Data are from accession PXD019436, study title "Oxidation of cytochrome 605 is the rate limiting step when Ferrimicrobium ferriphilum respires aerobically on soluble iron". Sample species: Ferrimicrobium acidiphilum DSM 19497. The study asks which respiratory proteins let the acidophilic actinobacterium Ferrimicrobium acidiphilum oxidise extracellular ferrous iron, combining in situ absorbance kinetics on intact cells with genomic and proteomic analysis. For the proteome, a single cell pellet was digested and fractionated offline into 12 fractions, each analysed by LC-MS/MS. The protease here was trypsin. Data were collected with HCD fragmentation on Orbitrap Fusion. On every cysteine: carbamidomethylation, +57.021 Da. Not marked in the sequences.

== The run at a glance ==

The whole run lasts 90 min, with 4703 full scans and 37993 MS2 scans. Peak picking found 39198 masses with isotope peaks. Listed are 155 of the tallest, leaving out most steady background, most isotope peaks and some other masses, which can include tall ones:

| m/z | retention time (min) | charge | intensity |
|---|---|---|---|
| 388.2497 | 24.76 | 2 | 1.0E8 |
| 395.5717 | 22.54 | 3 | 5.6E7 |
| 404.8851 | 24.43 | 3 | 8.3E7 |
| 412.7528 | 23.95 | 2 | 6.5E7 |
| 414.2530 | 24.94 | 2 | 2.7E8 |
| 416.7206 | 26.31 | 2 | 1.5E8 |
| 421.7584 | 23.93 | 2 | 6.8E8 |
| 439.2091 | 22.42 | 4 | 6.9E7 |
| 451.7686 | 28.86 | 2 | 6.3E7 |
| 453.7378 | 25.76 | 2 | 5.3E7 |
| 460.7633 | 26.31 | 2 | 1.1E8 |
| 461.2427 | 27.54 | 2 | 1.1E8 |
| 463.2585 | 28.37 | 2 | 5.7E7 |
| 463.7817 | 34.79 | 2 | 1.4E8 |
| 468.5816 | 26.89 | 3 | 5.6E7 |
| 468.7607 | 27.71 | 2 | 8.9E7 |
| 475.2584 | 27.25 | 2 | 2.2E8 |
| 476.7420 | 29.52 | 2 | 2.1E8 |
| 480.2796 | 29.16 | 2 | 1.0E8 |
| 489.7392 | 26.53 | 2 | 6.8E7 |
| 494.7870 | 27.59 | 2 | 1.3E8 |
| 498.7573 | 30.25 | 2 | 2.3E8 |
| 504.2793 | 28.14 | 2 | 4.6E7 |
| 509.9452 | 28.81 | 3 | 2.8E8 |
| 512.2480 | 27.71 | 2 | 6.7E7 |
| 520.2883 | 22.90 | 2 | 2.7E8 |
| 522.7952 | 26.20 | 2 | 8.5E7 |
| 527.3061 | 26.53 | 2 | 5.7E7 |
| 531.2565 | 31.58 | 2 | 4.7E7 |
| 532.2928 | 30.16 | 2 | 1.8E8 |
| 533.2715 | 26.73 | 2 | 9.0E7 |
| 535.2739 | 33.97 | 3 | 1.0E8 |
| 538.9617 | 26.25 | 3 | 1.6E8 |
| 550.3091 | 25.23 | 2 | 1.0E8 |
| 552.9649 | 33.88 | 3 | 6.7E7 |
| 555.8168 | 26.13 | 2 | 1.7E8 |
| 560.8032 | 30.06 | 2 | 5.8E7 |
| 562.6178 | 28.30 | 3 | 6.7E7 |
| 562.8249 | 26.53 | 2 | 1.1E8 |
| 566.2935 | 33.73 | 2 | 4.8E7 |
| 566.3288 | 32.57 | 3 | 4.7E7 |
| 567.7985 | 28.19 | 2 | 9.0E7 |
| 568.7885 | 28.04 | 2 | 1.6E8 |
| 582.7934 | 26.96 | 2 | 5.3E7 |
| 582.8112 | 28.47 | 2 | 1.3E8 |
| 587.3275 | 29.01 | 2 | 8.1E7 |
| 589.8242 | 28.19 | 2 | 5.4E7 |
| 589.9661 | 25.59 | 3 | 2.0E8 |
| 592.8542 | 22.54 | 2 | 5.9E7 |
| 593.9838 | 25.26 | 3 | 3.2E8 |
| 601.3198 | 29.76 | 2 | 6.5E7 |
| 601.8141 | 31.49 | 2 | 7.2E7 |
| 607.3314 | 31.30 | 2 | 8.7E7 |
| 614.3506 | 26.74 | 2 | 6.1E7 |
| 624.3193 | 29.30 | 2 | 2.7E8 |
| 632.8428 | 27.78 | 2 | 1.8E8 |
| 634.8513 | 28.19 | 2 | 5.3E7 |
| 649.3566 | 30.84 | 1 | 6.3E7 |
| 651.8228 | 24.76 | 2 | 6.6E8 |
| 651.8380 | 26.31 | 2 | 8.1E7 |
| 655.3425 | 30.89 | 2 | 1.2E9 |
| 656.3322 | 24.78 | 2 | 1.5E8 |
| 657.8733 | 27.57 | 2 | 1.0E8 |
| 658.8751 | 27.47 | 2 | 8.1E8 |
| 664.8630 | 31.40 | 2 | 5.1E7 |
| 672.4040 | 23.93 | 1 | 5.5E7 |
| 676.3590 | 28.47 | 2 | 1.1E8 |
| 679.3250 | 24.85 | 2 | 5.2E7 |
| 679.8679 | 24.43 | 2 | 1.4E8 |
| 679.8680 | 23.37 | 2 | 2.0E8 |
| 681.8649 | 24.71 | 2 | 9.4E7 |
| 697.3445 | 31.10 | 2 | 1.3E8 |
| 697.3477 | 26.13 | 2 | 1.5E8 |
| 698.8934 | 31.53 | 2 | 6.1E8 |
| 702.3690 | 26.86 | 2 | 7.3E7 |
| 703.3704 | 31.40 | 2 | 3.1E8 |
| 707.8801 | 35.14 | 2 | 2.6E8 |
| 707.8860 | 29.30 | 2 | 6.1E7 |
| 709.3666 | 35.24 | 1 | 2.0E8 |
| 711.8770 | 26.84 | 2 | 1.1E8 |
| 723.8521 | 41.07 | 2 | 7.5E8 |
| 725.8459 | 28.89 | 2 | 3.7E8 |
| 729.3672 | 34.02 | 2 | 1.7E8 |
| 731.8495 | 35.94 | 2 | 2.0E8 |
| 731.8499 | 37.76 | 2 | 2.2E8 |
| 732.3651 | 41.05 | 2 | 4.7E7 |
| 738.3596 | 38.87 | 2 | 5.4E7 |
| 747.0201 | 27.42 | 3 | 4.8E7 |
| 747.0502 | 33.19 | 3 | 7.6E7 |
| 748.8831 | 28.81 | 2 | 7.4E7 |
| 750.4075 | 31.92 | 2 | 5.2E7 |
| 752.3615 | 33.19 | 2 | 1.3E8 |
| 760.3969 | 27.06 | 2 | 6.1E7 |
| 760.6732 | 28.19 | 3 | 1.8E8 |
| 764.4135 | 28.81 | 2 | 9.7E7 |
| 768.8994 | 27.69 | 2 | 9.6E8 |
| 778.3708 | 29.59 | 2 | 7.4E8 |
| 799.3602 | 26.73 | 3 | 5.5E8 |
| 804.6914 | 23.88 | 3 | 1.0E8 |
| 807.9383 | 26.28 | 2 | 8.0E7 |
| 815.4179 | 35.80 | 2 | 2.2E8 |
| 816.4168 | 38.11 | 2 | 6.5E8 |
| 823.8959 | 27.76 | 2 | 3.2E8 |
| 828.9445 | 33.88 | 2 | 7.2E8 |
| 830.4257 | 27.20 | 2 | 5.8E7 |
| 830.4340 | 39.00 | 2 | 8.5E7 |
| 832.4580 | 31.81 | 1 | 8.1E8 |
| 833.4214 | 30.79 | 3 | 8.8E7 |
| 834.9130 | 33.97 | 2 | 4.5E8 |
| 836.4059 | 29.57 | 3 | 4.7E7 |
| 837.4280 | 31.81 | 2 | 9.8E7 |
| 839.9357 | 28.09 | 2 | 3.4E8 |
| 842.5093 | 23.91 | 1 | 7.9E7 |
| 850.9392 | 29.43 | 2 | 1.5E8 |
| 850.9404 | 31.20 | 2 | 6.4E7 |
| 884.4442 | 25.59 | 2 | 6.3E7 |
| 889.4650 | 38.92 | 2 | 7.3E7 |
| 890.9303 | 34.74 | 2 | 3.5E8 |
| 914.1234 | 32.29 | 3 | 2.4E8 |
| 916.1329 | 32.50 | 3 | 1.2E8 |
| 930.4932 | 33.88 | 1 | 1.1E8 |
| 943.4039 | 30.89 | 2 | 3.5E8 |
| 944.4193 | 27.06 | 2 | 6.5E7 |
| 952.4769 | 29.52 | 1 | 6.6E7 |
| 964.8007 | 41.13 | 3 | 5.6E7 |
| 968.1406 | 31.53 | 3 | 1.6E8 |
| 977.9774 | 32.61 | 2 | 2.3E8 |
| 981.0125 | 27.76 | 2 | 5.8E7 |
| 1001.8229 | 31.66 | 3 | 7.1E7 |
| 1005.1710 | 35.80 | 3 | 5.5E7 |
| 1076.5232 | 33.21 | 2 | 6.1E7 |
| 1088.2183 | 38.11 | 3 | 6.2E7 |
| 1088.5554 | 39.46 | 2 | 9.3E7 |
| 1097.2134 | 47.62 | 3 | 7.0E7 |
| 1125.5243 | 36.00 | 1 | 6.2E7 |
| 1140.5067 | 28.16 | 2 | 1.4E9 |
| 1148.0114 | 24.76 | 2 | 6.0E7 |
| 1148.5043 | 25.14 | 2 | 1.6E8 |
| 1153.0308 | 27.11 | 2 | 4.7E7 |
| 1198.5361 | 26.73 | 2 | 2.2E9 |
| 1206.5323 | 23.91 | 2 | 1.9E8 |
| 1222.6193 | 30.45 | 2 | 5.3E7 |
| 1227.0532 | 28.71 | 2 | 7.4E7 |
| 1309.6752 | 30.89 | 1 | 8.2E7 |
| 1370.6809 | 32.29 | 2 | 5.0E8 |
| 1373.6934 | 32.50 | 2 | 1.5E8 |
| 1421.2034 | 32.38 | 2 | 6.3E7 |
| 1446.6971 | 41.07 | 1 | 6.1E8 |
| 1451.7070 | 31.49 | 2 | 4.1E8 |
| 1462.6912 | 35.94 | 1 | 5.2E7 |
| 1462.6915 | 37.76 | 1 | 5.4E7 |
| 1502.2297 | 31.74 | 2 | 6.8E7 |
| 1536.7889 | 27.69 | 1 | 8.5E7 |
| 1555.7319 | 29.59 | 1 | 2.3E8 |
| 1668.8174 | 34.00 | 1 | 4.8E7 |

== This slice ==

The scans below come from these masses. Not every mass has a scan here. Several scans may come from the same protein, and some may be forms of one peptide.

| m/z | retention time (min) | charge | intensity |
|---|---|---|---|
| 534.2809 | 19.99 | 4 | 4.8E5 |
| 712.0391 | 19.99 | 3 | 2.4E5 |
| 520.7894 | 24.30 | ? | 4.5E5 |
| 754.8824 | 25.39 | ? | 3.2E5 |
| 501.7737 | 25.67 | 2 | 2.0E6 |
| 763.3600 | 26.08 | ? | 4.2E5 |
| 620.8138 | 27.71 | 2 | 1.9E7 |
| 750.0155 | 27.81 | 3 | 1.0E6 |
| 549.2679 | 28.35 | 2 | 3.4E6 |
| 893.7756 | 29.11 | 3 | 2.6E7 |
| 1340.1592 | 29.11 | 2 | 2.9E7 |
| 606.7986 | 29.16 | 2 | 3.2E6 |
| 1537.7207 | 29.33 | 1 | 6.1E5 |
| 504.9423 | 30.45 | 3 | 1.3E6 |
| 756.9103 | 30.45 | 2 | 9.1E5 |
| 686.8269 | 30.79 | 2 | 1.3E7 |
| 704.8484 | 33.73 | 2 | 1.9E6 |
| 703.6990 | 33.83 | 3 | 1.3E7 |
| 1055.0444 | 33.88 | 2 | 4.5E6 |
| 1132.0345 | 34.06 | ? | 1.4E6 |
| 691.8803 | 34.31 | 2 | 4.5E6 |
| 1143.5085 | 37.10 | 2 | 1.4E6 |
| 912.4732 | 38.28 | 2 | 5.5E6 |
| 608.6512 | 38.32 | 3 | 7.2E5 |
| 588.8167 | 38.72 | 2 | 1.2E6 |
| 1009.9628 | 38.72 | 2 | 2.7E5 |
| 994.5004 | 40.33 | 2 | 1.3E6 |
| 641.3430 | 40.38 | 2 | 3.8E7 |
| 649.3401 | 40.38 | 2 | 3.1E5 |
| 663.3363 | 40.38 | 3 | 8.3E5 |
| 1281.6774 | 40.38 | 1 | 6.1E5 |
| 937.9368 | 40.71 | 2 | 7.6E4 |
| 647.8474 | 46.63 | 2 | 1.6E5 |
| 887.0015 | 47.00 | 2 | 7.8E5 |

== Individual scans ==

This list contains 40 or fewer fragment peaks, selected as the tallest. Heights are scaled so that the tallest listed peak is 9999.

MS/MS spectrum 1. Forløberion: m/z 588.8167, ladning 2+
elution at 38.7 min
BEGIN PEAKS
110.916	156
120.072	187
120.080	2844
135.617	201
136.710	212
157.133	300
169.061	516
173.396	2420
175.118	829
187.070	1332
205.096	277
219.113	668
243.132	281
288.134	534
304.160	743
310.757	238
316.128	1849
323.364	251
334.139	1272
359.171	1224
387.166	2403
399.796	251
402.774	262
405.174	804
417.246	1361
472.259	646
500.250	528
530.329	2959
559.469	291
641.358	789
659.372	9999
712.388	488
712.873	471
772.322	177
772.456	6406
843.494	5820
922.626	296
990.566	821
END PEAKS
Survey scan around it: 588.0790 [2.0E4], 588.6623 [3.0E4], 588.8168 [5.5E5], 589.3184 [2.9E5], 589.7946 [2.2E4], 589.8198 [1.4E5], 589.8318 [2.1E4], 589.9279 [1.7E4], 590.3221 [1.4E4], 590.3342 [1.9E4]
Peak labels:
120.080: F immonium
169.061: b2-H2O
175.118: y1
187.070: b2
205.096: internal GF
219.113: internal FA
243.132: internal IE
304.160: y2
316.128: b3-H2O
334.139: b3
387.166: b4-H2O
405.174: b4
417.246: y3
500.250: b5-H2O
530.329: y4
641.358: y5-H2O
659.372: y5
772.456: y6
843.494: y7
990.566: y8
Candidate: EGFAIELLQ[+0.9840]R
Certainty: secure, 99%
Protein: Large ribosomal subunit protein uL23 (rplW, A0A0D8FXM9)

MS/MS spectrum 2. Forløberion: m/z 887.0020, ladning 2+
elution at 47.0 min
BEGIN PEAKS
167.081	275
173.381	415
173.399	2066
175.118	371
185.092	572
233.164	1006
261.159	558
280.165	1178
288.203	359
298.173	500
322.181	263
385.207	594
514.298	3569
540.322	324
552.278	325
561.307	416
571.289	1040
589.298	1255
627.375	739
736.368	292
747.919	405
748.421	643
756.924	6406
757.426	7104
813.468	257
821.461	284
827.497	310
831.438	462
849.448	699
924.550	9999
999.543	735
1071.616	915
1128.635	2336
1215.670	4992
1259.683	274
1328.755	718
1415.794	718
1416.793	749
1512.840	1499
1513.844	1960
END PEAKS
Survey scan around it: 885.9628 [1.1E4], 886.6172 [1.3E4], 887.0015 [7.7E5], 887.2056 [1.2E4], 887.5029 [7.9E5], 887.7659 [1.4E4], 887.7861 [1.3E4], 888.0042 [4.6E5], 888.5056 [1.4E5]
Peak labels:
167.081: internal PS-H2O
175.118: y1
185.092: internal PS
233.164: a2
261.159: b2
280.165: internal LPS-H2O
288.203: y2
298.173: internal LPS
385.207: internal PSIS
514.298: y4
540.322: b5-H2O
589.298: internal PSISGF
627.375: y5
747.919: y14-H2O 2+
748.421: y14-H2O 2+ iso1
756.924: y14 2+
757.426: y14 2+ iso1
813.468: y15 2+
827.497: y7
831.438: b8-H2O
849.448: b8
924.550: y8
1071.616: y9
1128.635: y10
1215.670: y11
1328.755: y12
1415.794: y13
1416.793: y13 iso1
1512.840: y14
1513.844: y14 iso1
Candidate: FLPSISGFPSLIPEIR
Certainty: secure, 99%
Protein: Leucine/isoleucine/valine transporter permease subunit (FEAC_21670, A0A0D8FSG0)

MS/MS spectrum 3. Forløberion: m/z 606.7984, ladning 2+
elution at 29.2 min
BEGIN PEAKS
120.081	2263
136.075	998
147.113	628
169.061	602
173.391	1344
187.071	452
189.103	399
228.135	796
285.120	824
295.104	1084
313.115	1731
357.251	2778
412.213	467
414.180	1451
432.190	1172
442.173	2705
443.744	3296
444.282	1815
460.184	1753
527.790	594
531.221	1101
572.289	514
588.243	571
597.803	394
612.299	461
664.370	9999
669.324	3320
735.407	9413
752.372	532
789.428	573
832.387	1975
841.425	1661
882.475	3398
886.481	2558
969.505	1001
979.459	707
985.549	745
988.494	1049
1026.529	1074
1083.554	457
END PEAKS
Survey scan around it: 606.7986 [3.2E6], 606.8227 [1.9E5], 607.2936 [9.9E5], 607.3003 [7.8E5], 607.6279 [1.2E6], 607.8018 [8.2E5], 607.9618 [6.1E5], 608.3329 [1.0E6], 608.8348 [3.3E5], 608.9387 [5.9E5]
Peak labels:
120.081: F immonium
136.075: Y immonium
147.113: y1
169.061: b2-H2O
187.071: b2
313.115: b4-H2O
357.251: y3
444.282: y4
460.184: b5-H2O
531.221: b6-H2O
588.243: b7-H2O
597.803: parent-H2O 2+
664.370: y6
735.407: y7
882.475: y8
969.505: y9
1026.529: y10
1083.554: y11
Candidate: EGGSFAGYSPLK
Certainty: secure, 99%
Protein: Glycosyl transferase family 2 (FEAC_13890, A0A0D8FX89)

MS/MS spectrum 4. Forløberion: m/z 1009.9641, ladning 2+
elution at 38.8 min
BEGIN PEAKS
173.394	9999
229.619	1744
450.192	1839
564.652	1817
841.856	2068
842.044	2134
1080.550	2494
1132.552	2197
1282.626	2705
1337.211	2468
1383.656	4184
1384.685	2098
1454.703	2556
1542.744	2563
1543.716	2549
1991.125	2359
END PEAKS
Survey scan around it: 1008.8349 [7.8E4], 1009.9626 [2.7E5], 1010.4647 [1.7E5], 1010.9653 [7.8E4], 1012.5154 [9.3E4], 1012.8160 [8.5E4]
Peak labels:
1080.550: y10
1282.626: y12
1383.656: y13
1454.703: y14
Candidate: SGDAFSATSDGLVDSSDLFK
Certainty: uncertain, 60%
Not ruled out: anything else, uncertain, 40%
Protein: Uncharacterized protein (FEAC_03810, A0A0D8FXK9), if the peptide is right

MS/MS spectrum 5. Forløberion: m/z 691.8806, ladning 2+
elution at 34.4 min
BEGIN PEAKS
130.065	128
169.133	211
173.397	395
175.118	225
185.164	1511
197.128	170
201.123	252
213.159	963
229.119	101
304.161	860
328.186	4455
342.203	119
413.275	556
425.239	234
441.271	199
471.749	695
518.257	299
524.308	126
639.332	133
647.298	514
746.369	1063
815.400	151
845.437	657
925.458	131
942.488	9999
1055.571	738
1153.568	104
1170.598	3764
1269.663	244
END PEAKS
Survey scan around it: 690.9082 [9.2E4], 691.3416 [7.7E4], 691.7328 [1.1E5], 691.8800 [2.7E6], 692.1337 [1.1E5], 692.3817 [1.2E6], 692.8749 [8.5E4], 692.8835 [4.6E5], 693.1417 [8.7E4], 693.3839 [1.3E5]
Peak labels:
169.133: internal PV-CO
175.118: y1
185.164: a2
197.128: internal PV
201.123: internal DL-CO
213.159: b2
229.119: internal DL
304.161: y2
328.186: b3
413.275: a4
425.239: internal VDLP
441.271: b4
471.749: y8 2+
518.257: y4
524.308: internal PVVEV
639.332: internal PVVEVD
647.298: y5
746.369: y6
845.437: y7
925.458: y8-NH3
942.488: y8
1055.571: y9
1153.568: y10-NH3
1170.598: y10
1269.663: y11
Candidate: IVDLPVVEVDER
Certainty: secure, 99%
Protein: Putative pre-16S rRNA nuclease (yrrK, A0A0D8FY74)

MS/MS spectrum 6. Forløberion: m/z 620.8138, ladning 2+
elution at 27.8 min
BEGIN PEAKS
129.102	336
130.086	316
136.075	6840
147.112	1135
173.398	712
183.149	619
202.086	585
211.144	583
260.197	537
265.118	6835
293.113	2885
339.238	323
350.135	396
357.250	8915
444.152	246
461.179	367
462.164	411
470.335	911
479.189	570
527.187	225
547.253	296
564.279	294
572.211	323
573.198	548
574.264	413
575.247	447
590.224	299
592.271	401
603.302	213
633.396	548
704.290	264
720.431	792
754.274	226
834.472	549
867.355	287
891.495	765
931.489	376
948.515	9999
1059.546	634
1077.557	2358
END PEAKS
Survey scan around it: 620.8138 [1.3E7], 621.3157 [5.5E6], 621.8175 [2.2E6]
Peak labels:
129.102: y1-H2O
130.086: y1-NH3
136.075: Y immonium
147.112: y1
183.149: internal IP-CO
211.144: internal IP
260.197: y2
265.118: a2
293.113: b2
339.238: y3-H2O
350.135: b3
357.250: y3
470.335: y4
590.224: b6-H2O
633.396: y5
720.431: y6
754.274: b7-NH3
834.472: y7
867.355: b8-NH3
891.495: y8
931.489: y9-NH3
948.515: y9
1059.546: y10-H2O
1077.557: y10
Candidate: YEGGNSYIPLK
Certainty: secure, 99%
Protein: Protein translocase subunit SecY (secY, A0A0D8FYR4)

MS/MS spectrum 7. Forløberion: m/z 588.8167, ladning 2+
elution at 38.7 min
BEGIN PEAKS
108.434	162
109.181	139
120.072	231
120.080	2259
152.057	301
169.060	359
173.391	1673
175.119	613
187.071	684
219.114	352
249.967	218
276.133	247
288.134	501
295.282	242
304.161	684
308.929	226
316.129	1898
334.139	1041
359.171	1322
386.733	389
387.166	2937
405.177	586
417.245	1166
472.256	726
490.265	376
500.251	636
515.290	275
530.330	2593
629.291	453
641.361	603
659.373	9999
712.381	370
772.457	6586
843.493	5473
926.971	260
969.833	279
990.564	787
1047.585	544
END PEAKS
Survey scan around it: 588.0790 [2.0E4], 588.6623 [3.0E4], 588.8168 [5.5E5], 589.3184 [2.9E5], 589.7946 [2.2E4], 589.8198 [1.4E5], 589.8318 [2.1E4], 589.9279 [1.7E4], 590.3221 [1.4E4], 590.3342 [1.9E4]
Same precursor as scan 1 and at about the same time. Recurring here: that scan's y1, y2, y3, y4, y5, y6, y7 and y8.
Peak labels:
120.080: F immonium
169.060: b2-H2O
175.119: y1
187.071: b2
219.114: internal FA
276.133: internal GFA
304.161: y2
316.129: b3-H2O
334.139: b3
386.733: y6 2+
387.166: b4-H2O
405.177: b4
417.245: y3
500.251: b5-H2O
515.290: y9-H2O 2+
530.330: y4
629.291: b6-H2O
641.361: y5-H2O
659.373: y5
772.457: y6
843.493: y7
990.564: y8
1047.585: y9
Candidate: EGFAIELLQ[+0.9840]R
Certainty: secure, 99%
Protein: Large ribosomal subunit protein uL23 (rplW, A0A0D8FXM9)

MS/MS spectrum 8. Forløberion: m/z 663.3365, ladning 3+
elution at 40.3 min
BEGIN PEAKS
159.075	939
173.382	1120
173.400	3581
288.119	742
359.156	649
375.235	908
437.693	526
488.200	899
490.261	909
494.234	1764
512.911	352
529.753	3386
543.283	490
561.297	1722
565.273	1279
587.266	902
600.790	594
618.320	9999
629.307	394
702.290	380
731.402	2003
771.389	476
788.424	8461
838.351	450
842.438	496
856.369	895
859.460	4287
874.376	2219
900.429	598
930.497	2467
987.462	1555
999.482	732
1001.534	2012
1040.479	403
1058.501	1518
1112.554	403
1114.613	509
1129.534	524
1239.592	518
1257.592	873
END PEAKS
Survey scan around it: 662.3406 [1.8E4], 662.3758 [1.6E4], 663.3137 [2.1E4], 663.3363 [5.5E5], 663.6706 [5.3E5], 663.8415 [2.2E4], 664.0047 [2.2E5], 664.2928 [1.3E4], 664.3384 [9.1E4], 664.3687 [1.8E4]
Peak labels:
159.075: b2
288.119: b3
359.156: b4
375.235: y3
488.200: b5
490.261: y4
543.283: y5-H2O
561.297: y5
587.266: b6
618.320: y6
702.290: b7
731.402: y7
771.389: y8-NH3
788.424: y8
842.438: y9-NH3
856.369: b9-H2O
859.460: y9
874.376: b9
930.497: y10
987.462: b10
1001.534: y11
1040.479: b11-H2O
1058.501: b11
1114.613: y12
1129.534: b12
1239.592: b14-H2O
1257.592: b14
Candidate: SAQ[+0.9840]AEVDTALAAAGLGADSIR
Certainty: secure, 98%
Protein: RNA polymerase sigma factor SigA (sigA, A0A0D8FTL8)

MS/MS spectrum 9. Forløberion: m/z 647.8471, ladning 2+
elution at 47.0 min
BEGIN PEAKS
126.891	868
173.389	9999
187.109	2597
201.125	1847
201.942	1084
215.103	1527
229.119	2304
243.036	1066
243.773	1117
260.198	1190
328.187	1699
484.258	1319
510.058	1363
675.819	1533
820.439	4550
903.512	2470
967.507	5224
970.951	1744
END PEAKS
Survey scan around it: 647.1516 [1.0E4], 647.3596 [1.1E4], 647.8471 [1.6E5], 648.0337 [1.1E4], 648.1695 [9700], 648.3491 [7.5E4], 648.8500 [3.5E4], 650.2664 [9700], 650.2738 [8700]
Peak labels:
201.125: a2
229.119: b2
260.198: y2
328.187: b3
484.258: y7 2+
820.439: y6
903.512: y7-CH4SO
967.507: y7
Candidate: DLVFWM[+15.9949]NLLK
Certainty: uncertain, 45%
Not ruled out: DVIFWM[+15.9949]NLLK, uncertain, 40%
Another sequence also explains some of the peaks.
Protein: Oligopeptide-binding protein AppA (appA1, A0A0D8FR19), if the peptide is right

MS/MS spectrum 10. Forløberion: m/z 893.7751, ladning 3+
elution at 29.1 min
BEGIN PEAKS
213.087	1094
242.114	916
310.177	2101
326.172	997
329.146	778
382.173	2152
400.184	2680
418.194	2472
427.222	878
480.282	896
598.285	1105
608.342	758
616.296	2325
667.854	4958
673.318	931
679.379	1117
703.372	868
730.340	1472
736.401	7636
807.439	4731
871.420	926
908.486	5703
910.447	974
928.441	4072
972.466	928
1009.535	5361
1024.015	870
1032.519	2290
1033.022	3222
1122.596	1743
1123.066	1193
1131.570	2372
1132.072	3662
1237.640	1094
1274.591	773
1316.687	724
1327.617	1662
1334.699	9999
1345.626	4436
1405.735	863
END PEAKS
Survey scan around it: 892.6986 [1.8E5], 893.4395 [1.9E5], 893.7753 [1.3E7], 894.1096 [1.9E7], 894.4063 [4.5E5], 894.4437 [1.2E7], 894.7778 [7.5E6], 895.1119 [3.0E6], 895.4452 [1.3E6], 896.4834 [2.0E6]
Peak labels:
213.087: internal PD
242.114: b3-H2O
310.177: y2
326.172: internal PDL
329.146: b4-H2O
400.184: b5-H2O
418.194: b5
427.222: internal PDLT
480.282: y4
598.285: b7-H2O
608.342: y5
616.296: b7
667.854: y13 2+
679.379: y6
703.372: y14 2+
736.401: y7
807.439: y8
871.420: b10
908.486: y9
972.466: b11
1009.535: y10
1024.015: y21-NH3 2+
1032.519: y21 2+
1033.022: y21 2+ iso1
1123.066: y23-NH3 2+
1131.570: y23 2+
1132.072: y23 2+ iso1
1237.640: y12
1274.591: b14
1316.687: y13-H2O
1327.617: b15-H2O
1334.699: y13
1345.626: b15
1405.735: y14
Candidate: TSASAPTPSATSTNAPDLTTAGAQAVYK
Certainty: secure, 99%
Protein: Oligopeptide-binding protein AppA (appA1, A0A0D8FR19)

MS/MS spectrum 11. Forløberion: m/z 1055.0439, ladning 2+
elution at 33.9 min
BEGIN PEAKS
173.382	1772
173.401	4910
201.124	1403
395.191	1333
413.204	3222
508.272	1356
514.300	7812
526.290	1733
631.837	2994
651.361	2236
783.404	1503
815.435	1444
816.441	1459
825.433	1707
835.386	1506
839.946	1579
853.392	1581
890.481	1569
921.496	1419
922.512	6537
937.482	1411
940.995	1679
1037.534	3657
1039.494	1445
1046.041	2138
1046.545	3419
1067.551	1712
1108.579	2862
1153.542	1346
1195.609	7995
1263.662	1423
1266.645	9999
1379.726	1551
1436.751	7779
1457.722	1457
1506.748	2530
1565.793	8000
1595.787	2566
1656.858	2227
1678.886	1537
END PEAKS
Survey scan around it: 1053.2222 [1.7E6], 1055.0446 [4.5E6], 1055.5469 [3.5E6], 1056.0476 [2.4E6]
Peak labels:
201.124: a2
413.204: b4-H2O
514.300: y4
526.290: b5-H2O
651.361: y5
783.404: y15 2+
825.433: b8-H2O
839.946: y16 2+
890.481: y17 2+
922.512: y8
940.995: y18 2+
1037.534: y9
1046.041: parent-H2O 2+
1046.545: parent-NH3 2+
1108.579: y10
1195.609: y11
1266.645: y12
1379.726: y13
1436.751: y14
1565.793: y15
1595.787: b16
1678.886: y16
Candidate: EVTTIEGLASADGTLHPLQ[+0.9840]R
Certainty: probable, 95%
Protein: Carbon monoxide dehydrogenase small chain (coxS, A0A0D8FWN7)

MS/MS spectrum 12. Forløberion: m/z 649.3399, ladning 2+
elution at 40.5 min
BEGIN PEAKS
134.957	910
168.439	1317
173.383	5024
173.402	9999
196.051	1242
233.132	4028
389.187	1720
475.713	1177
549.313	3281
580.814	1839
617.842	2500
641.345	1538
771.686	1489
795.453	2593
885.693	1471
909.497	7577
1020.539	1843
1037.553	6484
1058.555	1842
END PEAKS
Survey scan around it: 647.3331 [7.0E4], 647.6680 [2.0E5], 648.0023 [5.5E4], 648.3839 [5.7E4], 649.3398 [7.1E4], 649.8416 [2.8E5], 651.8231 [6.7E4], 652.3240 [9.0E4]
Peak labels:
233.132: a2
389.187: b3
549.313: y4
795.453: y6
909.497: y7
1020.539: y8-NH3
1037.553: y8
Candidate: M[+15.9949]LQNFVNIFR
Certainty: probable, 90%
Protein: Protein translocase subunit SecY (secY, A0A0D8FYR4)

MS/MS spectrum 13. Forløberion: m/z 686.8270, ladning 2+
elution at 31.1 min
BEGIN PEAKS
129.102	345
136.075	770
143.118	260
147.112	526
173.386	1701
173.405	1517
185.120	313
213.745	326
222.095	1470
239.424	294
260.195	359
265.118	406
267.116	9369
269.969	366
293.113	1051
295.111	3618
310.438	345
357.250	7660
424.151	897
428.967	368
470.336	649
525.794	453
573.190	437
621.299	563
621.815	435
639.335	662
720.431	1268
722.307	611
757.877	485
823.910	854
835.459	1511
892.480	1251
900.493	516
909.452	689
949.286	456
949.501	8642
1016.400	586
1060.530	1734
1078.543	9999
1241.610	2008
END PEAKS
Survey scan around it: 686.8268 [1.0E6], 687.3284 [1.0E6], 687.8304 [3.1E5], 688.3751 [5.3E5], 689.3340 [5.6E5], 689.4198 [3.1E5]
Against scan 6, this peptide measures about 132.03 Da heavier. Shared peaks include scan 6's y1, y2, y3, y4 and y6.
Peak labels:
129.102: y1-H2O
136.075: Y immonium
147.112: y1
260.195: y2
265.118: internal YE-CO
267.116: a2
293.113: internal YE
295.111: b2
357.250: y3
424.151: b3
470.336: y4
621.299: y11 2+
720.431: y6
835.459: y7
892.480: y8
949.501: y9
1016.400: b9
1060.530: y10-H2O
1078.543: y10
1241.610: y11
Candidate: MYEGGN[+0.9840]SYIPLK
Certainty: secure, 99%
Protein: Protein translocase subunit SecY (secY, A0A0D8FYR4)

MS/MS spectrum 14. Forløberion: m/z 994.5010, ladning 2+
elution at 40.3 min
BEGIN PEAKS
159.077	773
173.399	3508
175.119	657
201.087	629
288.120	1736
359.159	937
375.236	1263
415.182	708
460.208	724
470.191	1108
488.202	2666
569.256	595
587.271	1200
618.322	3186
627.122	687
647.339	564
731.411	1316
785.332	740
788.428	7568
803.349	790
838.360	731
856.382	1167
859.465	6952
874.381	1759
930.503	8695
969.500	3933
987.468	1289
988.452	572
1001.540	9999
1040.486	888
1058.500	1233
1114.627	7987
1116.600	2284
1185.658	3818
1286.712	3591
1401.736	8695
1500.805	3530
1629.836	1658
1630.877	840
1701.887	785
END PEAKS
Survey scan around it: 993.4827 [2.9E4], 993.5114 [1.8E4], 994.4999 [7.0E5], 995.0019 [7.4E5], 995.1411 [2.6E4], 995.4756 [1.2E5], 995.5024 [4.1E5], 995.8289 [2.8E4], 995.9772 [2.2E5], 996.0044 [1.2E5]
The same neutral mass as scan 8, in a different charge state and at about the same time. Recurring here: scan 8's y3, y6, y7, y8, y9, y10, y11 and y12.
Peak labels:
159.077: b2
175.119: y1
201.087: internal AQ[+0.9840]
288.120: b3
359.159: b4
375.236: y3
415.182: internal AEVD
460.208: a5
470.191: b5-H2O
488.202: b5
569.256: b6-H2O
587.271: b6
618.322: y6
731.411: y7
785.332: b8-H2O
788.428: y8
803.349: b8
859.465: y9
874.381: b9
930.503: y10
987.468: b10
1001.540: y11
1040.486: b11-H2O
1058.500: b11
1114.627: y12
1185.658: y13
1286.712: y14
1401.736: y15
1500.805: y16
1629.836: y17
Candidate: SAQ[+0.9840]AEVDTALAAAGLGADSIR
Certainty: secure, 98%
Protein: RNA polymerase sigma factor SigA (sigA, A0A0D8FTL8)

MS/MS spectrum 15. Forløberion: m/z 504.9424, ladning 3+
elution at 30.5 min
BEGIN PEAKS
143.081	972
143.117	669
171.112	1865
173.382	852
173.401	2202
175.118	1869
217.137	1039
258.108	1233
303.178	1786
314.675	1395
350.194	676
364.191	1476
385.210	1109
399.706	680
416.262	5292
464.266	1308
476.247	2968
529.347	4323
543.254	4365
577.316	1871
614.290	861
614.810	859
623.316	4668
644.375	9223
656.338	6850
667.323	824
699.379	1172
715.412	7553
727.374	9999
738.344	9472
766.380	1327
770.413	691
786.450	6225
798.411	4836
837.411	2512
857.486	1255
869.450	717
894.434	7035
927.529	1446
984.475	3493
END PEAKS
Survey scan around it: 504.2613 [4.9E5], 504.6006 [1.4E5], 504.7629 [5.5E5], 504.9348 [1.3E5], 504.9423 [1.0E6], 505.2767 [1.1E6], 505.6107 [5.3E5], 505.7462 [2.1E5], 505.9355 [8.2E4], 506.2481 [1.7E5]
Peak labels:
143.081: internal AA
175.118: y1
258.108: internal AAD
303.178: y2
364.191: b7 2+
399.706: b8 2+
416.262: y3
529.347: y4
543.254: b5
644.375: y5
656.338: b6
699.379: a7
715.412: y6
727.374: b7
770.413: a8
786.450: y7
798.411: b8
857.486: y8
869.450: b9
984.475: b10
Candidate: GRVDDLAAADILQR
Certainty: secure, 99%
Protein: Putative pre-16S rRNA nuclease (yrrK, A0A0D8FY74)
Probable second peptide in the scan: LGVDFSVDR (2+, m/z 504.26): b2 171.112, b4 385.210, y4 476.247, y5 623.316, y6 738.344, y7 837.411, y8 894.434

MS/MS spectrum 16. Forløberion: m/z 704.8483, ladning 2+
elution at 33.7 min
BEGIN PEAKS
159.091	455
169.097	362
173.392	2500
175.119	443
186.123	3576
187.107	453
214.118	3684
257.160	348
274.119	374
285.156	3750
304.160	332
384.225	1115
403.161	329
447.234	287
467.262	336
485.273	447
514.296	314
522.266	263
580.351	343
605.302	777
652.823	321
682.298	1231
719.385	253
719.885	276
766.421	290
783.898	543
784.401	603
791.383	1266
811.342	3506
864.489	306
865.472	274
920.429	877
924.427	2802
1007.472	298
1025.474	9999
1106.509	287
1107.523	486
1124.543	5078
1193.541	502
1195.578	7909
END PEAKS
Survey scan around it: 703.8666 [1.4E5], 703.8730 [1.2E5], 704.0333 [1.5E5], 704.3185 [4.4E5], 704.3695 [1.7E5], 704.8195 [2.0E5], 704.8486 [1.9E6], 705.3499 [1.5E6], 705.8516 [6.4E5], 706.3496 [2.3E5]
Peak labels:
175.119: y1
186.123: a2
214.118: b2
257.160: a3
285.156: b3
304.160: y2
384.225: b4
467.262: b5-H2O
485.273: b5
522.266: y4
580.351: b6-H2O
682.298: y5
811.342: y6
924.427: y7
1007.472: y8-H2O
1025.474: y8
1107.523: y9-NH3
1124.543: y9
1195.578: y10
Candidate: NVAVTIECFAER
Certainty: secure, 99%
Protein: Benzoate--CoA ligase (bclA, A0A0D8FXU4)

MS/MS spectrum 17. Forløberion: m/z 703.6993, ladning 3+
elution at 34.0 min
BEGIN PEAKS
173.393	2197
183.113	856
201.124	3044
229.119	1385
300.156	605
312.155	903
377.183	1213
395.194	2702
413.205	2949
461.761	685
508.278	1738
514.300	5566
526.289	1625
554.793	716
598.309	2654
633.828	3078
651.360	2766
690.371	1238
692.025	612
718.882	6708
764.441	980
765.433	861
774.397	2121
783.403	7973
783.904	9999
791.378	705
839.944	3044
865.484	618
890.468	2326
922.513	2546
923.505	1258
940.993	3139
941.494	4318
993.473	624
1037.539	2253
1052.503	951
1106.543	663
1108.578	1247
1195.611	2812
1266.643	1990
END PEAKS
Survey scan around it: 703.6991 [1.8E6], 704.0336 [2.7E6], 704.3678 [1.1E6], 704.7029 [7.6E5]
The same neutral mass as scan 11, in a different charge state and at about the same time. The peaks in common include that scan's y9, y10, y11, y12, y15 2+, y16 2+, y17 2+ and y18 2+.
Peak labels:
201.124: a2
229.119: b2
300.156: internal IEG
312.155: b3-H2O
413.205: b4-H2O
461.761: y8 2+
514.300: y4
526.289: b5-H2O
554.793: y10 2+
598.309: y11 2+
633.828: y12 2+
651.360: y5
690.371: y13 2+
718.882: y14 2+
764.441: y6
774.397: y15-H2O 2+
783.403: y15 2+
783.904: y15 2+ iso1
839.944: y16 2+
865.484: y7
890.468: y17 2+
922.513: y8
940.993: y18 2+
941.494: y18 2+ iso1
1037.539: y9
1108.578: y10
1195.611: y11
1266.643: y12
Candidate: EVTTIEGLASADGTLHPLQ[+0.9840]R
Certainty: probable, 95%
Protein: Carbon monoxide dehydrogenase small chain (coxS, A0A0D8FWN7)

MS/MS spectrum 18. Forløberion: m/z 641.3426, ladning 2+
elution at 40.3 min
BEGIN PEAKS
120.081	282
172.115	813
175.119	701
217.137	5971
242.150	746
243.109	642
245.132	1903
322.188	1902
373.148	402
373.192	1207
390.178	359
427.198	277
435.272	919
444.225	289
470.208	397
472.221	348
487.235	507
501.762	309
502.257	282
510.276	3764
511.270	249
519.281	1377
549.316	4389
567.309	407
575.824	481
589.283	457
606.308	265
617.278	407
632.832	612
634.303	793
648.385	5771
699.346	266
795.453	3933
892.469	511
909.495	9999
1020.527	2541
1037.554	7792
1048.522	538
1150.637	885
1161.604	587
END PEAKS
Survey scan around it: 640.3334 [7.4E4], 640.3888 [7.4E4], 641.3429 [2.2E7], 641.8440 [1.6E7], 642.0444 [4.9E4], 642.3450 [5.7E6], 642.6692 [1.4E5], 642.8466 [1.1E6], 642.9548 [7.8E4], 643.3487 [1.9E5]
Against scan 12, the neutral mass is about 15.99 Da lighter. Shared peaks include that scan's y4, y6, y7 and y8. Shifted by that mass: scan 12's b3 to 373.192.
Peak labels:
120.081: F immonium
175.119: y1
217.137: a2
242.150: internal LQ
243.109: internal QN
245.132: b2
322.188: y2
373.192: b3
390.178: internal QNF
435.272: y3
470.208: b4-NH3
487.235: b4
519.281: y8 2+
549.316: y4
567.309: y9-NH3 2+
575.824: y9 2+
606.308: a5
617.278: b5-NH3
632.832: parent-NH3 2+
634.303: b5
648.385: y5
795.453: y6
892.469: y7-NH3
909.495: y7
1020.527: y8-NH3
1037.554: y8
1150.637: y9
Candidate: MLQNFVNIFR
Certainty: secure, 99%
Protein: Protein translocase subunit SecY (secY, A0A0D8FYR4)

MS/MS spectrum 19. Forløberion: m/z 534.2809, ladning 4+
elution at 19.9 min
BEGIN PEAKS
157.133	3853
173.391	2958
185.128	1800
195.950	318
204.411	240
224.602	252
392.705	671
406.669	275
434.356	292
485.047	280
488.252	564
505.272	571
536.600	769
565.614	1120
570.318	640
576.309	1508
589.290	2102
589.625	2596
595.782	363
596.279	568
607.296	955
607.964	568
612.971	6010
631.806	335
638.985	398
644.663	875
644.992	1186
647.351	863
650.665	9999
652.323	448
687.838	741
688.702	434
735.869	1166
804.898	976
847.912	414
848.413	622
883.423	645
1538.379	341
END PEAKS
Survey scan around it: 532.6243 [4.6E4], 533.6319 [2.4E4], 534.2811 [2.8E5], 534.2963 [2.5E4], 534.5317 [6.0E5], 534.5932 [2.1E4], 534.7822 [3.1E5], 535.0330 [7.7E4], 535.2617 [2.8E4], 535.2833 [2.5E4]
Peak labels:
157.133: a2
185.128: b2
392.705: y8 2+
488.252: y5-NH3
505.272: y5
536.600: y15 3+
565.614: y16 3+
570.318: y11 2+
576.309: y6
589.290: y17 3+
589.625: y17 3+ iso1
612.971: y18 3+
647.351: y7
650.665: y19 3+
735.869: y14 2+
847.912: y16 2+
848.413: y16 2+ iso1
883.423: y17 2+
Candidate: AIIAASHDTDKINHAASTAAR
Certainty: secure, 99%
Protein: Benzoate--CoA ligase (bclA, A0A0D8FXU4)

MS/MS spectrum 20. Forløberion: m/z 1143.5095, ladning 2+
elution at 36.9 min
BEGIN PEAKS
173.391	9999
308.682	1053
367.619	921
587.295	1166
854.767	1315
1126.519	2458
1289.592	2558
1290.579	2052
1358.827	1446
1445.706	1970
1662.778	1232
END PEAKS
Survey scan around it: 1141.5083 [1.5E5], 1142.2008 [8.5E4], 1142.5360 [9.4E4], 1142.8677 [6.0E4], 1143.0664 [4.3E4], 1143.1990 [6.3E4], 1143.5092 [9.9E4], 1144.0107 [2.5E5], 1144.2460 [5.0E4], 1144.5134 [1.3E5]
Peak labels:
1126.519: y10
1289.592: y11
1445.706: y13
Candidate: SYNLM[+15.9949]DTGVYTFEVDTDATK
Certainty: uncertain, 60%
Not ruled out: anything else, uncertain, 40%
Protein: Large ribosomal subunit protein uL23 (rplW, A0A0D8FXM9), if the peptide is right

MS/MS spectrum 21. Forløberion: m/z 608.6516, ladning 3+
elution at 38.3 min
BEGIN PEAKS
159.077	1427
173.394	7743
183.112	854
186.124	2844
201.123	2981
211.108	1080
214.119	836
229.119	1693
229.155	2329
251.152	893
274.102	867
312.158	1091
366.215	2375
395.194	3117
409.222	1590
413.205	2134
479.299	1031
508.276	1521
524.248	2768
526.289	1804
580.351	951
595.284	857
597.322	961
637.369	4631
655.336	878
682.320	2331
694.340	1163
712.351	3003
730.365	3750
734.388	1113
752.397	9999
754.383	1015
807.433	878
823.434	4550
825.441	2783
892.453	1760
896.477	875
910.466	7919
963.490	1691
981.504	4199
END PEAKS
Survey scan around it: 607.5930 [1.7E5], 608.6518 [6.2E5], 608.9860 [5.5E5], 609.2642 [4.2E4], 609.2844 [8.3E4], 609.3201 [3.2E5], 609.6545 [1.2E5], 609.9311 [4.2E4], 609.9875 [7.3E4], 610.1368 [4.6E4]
Compared with scan 11, the neutral mass is about 285.14 Da lighter. Moved by the same mass: scan 11's y4 to 229.155 (y2 here), y5 to 366.215 (y3 here), y8 to 637.369 (y6 here), y9 to 752.397 (y7 here), y10 to 823.434 (y8 here).
Peak labels:
159.077: internal AS
201.123: a2
211.108: b2-H2O
229.119: b2
229.155: y2
251.152: internal LH
274.102: internal SAD
312.158: b3-H2O
366.215: y3
409.222: internal GTLH
413.205: b4-H2O
479.299: y4
526.289: b5-H2O
580.351: y5
637.369: y6
655.336: b6-H2O
712.351: b7-H2O
730.365: b7
734.388: y7-H2O
752.397: y7
823.434: y8
825.441: b8-H2O
892.453: y9-H2O
896.477: b9-H2O
910.466: y9
963.490: y10-H2O
981.504: y10
Candidate: EVTTIEGLASADGTLHPL
Certainty: secure, 99%
Protein: Carbon monoxide dehydrogenase small chain (coxS, A0A0D8FWN7)

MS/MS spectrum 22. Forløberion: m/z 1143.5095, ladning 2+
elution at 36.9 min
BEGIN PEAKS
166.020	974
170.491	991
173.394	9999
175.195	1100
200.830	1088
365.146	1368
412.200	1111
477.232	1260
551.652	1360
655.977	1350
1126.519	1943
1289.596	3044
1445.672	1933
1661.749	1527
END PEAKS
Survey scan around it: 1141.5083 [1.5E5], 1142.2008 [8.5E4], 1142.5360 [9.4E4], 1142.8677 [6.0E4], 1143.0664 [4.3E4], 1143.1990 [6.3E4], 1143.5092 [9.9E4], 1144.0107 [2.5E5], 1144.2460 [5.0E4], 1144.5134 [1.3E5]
Peak labels:
365.146: b3
477.232: internal TFEV
1126.519: y10
1289.596: y11
1445.672: y13
1661.749: y15
Candidate: SYNLM[+15.9949]DTGVYTFEVDTDATK
Certainty: probable, 90%
Protein: Large ribosomal subunit protein uL23 (rplW, A0A0D8FXM9)

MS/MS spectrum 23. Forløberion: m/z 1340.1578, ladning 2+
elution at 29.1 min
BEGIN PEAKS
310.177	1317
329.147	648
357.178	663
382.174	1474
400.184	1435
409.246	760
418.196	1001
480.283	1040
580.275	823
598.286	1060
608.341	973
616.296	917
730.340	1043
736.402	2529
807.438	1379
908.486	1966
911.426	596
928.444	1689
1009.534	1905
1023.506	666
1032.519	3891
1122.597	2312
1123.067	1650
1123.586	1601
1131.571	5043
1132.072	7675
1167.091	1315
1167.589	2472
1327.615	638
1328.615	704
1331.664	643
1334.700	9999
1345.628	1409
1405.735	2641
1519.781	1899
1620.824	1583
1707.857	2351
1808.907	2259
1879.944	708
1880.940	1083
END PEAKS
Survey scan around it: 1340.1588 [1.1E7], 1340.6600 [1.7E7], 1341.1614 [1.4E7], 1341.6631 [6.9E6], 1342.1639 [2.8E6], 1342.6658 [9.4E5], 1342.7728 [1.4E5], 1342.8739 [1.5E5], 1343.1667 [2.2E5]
Same neutral mass as scan 10, at another charge and at about the same time. The peaks in common include scan 10's y7, y8, y9, y10, y13, y14, y21 2+ and y23 2+.
Peak labels:
310.177: y2
329.147: b4-H2O
357.178: internal SAPT
400.184: b5-H2O
409.246: y3
418.196: b5
480.283: y4
598.286: b7-H2O
608.341: y5
616.296: b7
736.402: y7
807.438: y8
908.486: y9
1009.534: y10
1023.506: y21-H2O 2+
1032.519: y21 2+
1131.571: y23 2+
1132.072: y23 2+ iso1
1167.091: y24 2+
1167.589: y24 2+ iso1
1327.615: b15-H2O
1328.615: b15-H2O iso1
1334.700: y13
1345.628: b15
1405.735: y14
1519.781: y15
1620.824: y16
1707.857: y17
1808.907: y18
1879.944: y19
1880.940: y19 iso1
Candidate: TSASAPTPSATSTNAPDLTTAGAQAVYK
Certainty: secure, 99%
Protein: Oligopeptide-binding protein AppA (appA1, A0A0D8FR19)

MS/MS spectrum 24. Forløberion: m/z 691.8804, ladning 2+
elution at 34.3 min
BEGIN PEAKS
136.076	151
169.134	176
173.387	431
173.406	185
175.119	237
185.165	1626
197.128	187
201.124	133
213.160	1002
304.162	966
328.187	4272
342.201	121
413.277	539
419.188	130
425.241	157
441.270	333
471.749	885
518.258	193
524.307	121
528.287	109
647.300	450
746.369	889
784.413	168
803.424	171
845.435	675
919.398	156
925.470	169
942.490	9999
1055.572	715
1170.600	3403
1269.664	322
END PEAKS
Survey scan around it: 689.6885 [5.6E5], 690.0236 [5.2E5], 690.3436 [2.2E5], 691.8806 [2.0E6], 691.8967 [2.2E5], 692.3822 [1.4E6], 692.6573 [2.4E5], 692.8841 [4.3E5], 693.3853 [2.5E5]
Same precursor as scan 5 and at about the same time. Recurring here: that scan's y5, y6, y7, y8, y8 2+, y9, y10 and y11.
Peak labels:
169.134: internal PV-CO
175.119: y1
185.165: a2
197.128: internal PV
213.160: b2
304.162: y2
328.187: b3
413.277: a4
419.188: y3
425.241: internal VDLP
441.270: b4
471.749: y8 2+
518.258: y4
524.307: internal PVVEV
528.287: y9 2+
647.300: y5
746.369: y6
845.435: y7
925.470: y8-NH3
942.490: y8
1055.572: y9
1170.600: y10
1269.664: y11
Candidate: IVDLPVVEVDER
Certainty: secure, 99%
Protein: Putative pre-16S rRNA nuclease (yrrK, A0A0D8FY74)

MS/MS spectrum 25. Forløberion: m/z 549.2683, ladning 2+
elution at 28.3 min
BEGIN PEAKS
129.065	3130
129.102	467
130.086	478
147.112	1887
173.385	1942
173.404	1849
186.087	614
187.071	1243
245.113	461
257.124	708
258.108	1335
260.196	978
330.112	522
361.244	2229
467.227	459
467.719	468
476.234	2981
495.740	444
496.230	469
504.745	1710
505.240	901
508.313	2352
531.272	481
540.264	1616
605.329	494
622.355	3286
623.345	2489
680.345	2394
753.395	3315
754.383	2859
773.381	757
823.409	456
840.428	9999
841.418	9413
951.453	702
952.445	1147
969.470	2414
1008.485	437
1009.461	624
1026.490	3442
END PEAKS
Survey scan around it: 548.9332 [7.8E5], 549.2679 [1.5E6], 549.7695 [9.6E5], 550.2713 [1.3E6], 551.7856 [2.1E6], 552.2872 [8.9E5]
Peak labels:
129.065: b2
129.102: y1-H2O
130.086: y1-NH3
147.112: y1
187.071: internal GQ[+0.9840]
258.108: b3
260.196: y2
361.244: y3
476.234: y8-H2O 2+
504.745: y9-H2O 2+
505.240: y9-NH3 2+
508.313: y4
540.264: parent-H2O 2+
605.329: y5-NH3
622.355: y5
753.395: y6
840.428: y7
951.453: y8-H2O
952.445: y8-NH3
969.470: y8
1008.485: y9-H2O
1009.461: y9-NH3
1026.490: y9
Candidate: AGQ[+0.9840]SMNFTLK
Certainty: favoured, 80%
Not ruled out: AGQSMN[+0.9840]FTLK, outside chance, 15%
The doubt is over which residue is modified.
Protein: Oligopeptide-binding protein AppA (appA1, A0A0D8FR19)

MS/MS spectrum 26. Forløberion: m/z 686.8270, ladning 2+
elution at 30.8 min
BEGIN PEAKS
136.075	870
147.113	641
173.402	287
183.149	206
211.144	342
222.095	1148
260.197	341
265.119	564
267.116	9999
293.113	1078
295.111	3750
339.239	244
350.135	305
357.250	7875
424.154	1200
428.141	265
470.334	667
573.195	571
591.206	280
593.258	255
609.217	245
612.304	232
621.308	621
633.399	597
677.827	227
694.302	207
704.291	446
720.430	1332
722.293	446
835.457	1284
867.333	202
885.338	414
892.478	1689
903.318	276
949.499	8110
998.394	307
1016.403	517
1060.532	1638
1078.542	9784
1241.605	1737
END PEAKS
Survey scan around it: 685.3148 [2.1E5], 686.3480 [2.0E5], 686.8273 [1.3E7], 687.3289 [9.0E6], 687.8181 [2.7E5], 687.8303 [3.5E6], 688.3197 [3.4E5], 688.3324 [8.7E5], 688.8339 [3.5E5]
Same precursor as scan 13 and at about the same time. Shared peaks include that scan's y4, y6, y7, y8, y9, y10, y11 and y11 2+.
Peak labels:
136.075: Y immonium
147.113: y1
183.149: internal IP-CO
211.144: internal IP
260.197: y2
265.119: internal YE-CO
267.116: a2
293.113: internal YE
295.111: b2
339.239: y3-H2O
350.135: internal YEG
357.250: y3
424.154: b3
470.334: y4
612.304: y11-H2O 2+
621.308: y11 2+
633.399: y5
677.827: parent-H2O 2+
720.430: y6
835.457: y7
892.478: y8
903.318: b8
949.499: y9
998.394: b9-H2O
1016.403: b9
1060.532: y10-H2O
1078.542: y10
1241.605: y11
Candidate: MYEGGN[+0.9840]SYIPLK
Certainty: secure, 99%
Protein: Protein translocase subunit SecY (secY, A0A0D8FYR4)

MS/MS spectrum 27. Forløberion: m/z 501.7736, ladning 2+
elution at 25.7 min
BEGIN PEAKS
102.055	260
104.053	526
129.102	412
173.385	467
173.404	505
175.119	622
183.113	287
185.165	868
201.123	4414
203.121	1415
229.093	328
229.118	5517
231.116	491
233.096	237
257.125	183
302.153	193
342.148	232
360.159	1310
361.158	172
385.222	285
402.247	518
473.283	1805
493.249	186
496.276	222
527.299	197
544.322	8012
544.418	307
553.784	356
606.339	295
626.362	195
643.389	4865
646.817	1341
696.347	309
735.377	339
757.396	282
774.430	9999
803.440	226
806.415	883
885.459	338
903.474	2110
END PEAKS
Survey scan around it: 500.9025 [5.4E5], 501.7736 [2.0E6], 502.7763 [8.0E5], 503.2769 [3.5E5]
Peak labels:
102.055: E immonium
104.053: M immonium
175.119: y1
201.123: a2
203.121: internal MV-CO
229.118: b2
231.116: internal MV
257.125: internal AAN
302.153: internal MVA
342.148: b3-H2O
360.159: b3
385.222: y3-NH3
402.247: y3
473.283: y4
527.299: y5-NH3
544.322: y5
626.362: y6-NH3
643.389: y6
774.430: y7
885.459: y8-H2O
903.474: y8
Candidate: VEMVAANLR
Certainty: secure, 99%
Protein: RNA polymerase sigma factor SigA (sigA, A0A0D8FTL8)

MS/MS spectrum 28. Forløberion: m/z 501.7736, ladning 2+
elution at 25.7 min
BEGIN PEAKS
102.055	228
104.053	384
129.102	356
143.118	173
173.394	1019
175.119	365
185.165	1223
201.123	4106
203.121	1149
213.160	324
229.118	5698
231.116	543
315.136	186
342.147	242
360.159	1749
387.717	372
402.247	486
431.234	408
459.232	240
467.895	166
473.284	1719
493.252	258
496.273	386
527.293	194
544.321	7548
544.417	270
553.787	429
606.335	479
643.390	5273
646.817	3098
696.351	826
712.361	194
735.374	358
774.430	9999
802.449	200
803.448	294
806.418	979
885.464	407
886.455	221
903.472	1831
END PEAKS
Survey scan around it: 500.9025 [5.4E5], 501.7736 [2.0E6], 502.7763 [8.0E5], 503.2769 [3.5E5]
Same precursor as scan 27 and at about the same time. Recurring here: scan 27's b3, y1, y3, y4, y5, y6, y7 and y8.
Peak labels:
102.055: E immonium
104.053: M immonium
175.119: y1
201.123: a2
203.121: internal MV-CO
229.118: b2
231.116: internal MV
342.147: b3-H2O
360.159: b3
387.717: y7 2+
402.247: y3
431.234: a4
459.232: b4
473.284: y4
527.293: y5-NH3
544.321: y5
643.390: y6
774.430: y7
885.464: y8-H2O
886.455: y8-NH3
903.472: y8
Candidate: VEMVAANLR
Certainty: secure, 99%
Protein: RNA polymerase sigma factor SigA (sigA, A0A0D8FTL8)

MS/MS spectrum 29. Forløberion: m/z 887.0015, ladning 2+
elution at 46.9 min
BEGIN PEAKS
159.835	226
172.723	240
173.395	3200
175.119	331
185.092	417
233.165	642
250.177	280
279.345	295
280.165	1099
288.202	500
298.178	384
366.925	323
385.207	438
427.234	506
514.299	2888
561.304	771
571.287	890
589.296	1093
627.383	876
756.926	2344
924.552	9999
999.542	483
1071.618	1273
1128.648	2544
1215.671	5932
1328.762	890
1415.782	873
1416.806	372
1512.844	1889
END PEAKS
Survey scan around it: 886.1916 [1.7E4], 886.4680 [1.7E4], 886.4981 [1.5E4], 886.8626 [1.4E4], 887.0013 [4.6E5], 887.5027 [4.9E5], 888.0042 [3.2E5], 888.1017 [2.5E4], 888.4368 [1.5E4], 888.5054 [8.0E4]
Same precursor as scan 2 and at about the same time. Shared peaks include that scan's y8, y9, y10, y11, y12, y13, y14 and y14 2+.
Peak labels:
175.119: y1
185.092: internal PS
233.165: a2
280.165: internal LPS-H2O
288.202: y2
298.178: internal LPS
385.207: internal PSIS
427.234: b4-H2O
514.299: y4
589.296: internal PSISGF
627.383: y5
756.926: y14 2+
924.552: y8
1071.618: y9
1128.648: y10
1215.671: y11
1328.762: y12
1415.782: y13
1512.844: y14
Candidate: FLPSISGFPSLIPEIR
Certainty: secure, 99%
Protein: Leucine/isoleucine/valine transporter permease subunit (FEAC_21670, A0A0D8FSG0)

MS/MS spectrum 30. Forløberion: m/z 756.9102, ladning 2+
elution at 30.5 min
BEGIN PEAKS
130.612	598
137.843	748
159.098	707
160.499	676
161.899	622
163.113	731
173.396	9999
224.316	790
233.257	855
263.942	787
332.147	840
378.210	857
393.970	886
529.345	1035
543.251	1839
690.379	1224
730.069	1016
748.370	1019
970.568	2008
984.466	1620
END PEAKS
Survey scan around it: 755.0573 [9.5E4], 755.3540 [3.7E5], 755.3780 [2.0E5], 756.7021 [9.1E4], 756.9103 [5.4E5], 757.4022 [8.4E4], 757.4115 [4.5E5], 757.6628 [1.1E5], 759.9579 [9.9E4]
Same neutral mass as scan 15, at another charge and at about the same time. The peaks in common include that scan's b5, b10 and y4.
Peak labels:
529.345: y4
543.251: b5
970.568: y9
984.466: b10
Candidate: GRVDDLAAADILQR
Certainty: uncertain, 60%
Not ruled out: anything else, uncertain, 40%
Protein: Putative pre-16S rRNA nuclease (yrrK, A0A0D8FY74), if the peptide is right

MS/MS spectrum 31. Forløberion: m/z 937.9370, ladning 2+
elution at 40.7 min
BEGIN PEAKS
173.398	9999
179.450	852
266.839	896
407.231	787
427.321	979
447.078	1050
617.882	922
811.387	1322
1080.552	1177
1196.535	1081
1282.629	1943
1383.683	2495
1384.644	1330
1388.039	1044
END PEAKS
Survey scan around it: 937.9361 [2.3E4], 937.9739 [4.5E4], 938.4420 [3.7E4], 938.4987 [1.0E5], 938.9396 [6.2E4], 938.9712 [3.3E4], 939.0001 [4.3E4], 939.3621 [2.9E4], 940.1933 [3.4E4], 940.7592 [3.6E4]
Peak labels:
811.387: y7
1080.552: y10
1282.629: y12
1383.683: y13
Candidate: DAFSATSDGLVDSSDLFK
Certainty: uncertain, 60%
Not ruled out: anything else, uncertain, 40%
Protein: Uncharacterized protein (FEAC_03810, A0A0D8FXK9), if the peptide is right

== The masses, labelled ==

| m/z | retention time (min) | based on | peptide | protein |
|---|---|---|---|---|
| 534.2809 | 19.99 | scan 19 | AIIAASHDTDKINHAASTAAR | bclA |
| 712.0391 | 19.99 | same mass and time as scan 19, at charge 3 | AIIAASHDTDKINHAASTAAR | bclA |
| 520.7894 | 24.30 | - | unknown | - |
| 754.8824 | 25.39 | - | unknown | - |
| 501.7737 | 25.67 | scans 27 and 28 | VEMVAANLR | sigA |
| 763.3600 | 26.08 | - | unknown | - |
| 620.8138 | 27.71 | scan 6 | YEGGNSYIPLK | secY |
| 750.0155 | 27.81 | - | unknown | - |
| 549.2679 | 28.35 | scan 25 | AGQ[+0.9840]SMNFTLK (site uncertain) | appA1 |
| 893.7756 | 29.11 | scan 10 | TSASAPTPSATSTNAPDLTTAGAQAVYK | appA1 |
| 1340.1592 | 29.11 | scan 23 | TSASAPTPSATSTNAPDLTTAGAQAVYK | appA1 |
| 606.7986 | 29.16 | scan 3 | EGGSFAGYSPLK | Glycosyl transferase family 2 (A0A0D8FX89) |
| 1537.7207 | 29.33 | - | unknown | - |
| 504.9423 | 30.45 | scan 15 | GRVDDLAAADILQR | yrrK |
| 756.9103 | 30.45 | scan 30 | GRVDDLAAADILQR (uncertain) | yrrK, if the peptide is right |
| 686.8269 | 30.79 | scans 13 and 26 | MYEGGN[+0.9840]SYIPLK | secY |
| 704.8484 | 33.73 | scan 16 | NVAVTIECFAER | bclA |
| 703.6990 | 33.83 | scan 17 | EVTTIEGLASADGTLHPLQ[+0.9840]R | coxS |
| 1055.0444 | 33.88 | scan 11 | EVTTIEGLASADGTLHPLQ[+0.9840]R | coxS |
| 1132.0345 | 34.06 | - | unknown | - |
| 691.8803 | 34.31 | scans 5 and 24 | IVDLPVVEVDER | yrrK |
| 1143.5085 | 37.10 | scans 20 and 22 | SYNLM[+15.9949]DTGVYTFEVDTDATK | rplW |
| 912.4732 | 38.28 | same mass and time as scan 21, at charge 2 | EVTTIEGLASADGTLHPL | coxS |
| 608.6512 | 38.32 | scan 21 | EVTTIEGLASADGTLHPL | coxS |
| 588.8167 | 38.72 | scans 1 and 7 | EGFAIELLQ[+0.9840]R | rplW |
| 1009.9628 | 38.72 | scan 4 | SGDAFSATSDGLVDSSDLFK (uncertain) | Uncharacterized protein (A0A0D8FXK9), if the peptide is right |
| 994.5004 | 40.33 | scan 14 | SAQ[+0.9840]AEVDTALAAAGLGADSIR | sigA |
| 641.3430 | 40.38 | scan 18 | MLQNFVNIFR | secY |
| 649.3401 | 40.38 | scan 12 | M[+15.9949]LQNFVNIFR | secY |
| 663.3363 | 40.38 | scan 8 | SAQ[+0.9840]AEVDTALAAAGLGADSIR | sigA |
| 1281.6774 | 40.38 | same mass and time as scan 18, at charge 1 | MLQNFVNIFR | secY |
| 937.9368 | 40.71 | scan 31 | DAFSATSDGLVDSSDLFK (uncertain) | Uncharacterized protein (A0A0D8FXK9), if the peptide is right |
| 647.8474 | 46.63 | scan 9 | DLVFWM[+15.9949]NLLK (only a guess) | appA1, if the peptide is right |
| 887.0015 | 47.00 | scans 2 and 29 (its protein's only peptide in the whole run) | FLPSISGFPSLIPEIR | Leucine/isoleucine/valine transporter permease subunit (A0A0D8FSG0) (rests on one peptide) |

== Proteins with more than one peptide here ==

- Scans 1, 7 and 22: 2 peptides of Large ribosomal subunit protein uL23 (rplW, A0A0D8FXM9). These scans cover residues 19-38 and 89-98 of its 98 residues. Scan 20 may belong here too.
- Scans 5, 15 and 24: 2 peptides of Putative pre-16S rRNA nuclease (yrrK, A0A0D8FY74). These scans cover residues 80-91 and 113-126 of its 134 residues. Scan 30 may belong here too.
- Scans 6, 12, 13, 18 and 26: 3 peptides of Protein translocase subunit SecY (secY, A0A0D8FYR4). These scans cover residues 1-10 and 255-266 of its 431 residues.
- Scans 8, 14, 27 and 28: 2 peptides of RNA polymerase sigma factor SigA (sigA, A0A0D8FTL8). These scans cover residues 19-39 and 72-80 of its 303 residues.
- Scans 10, 23 and 25: 2 peptides of Oligopeptide-binding protein AppA (appA1, A0A0D8FR19). These scans cover residues 202-229 and 445-454 of its 615 residues. Scan 9 may belong here too.
- Scans 11, 17 and 21: 2 peptides of Carbon monoxide dehydrogenase small chain (coxS, A0A0D8FWN7). These scans cover residues 70-89 of its 157 residues.
- Scans 16 and 19: 2 peptides of Benzoate--CoA ligase (bclA, A0A0D8FXU4). These scans cover residues 123-143 and 201-212 of its 525 residues.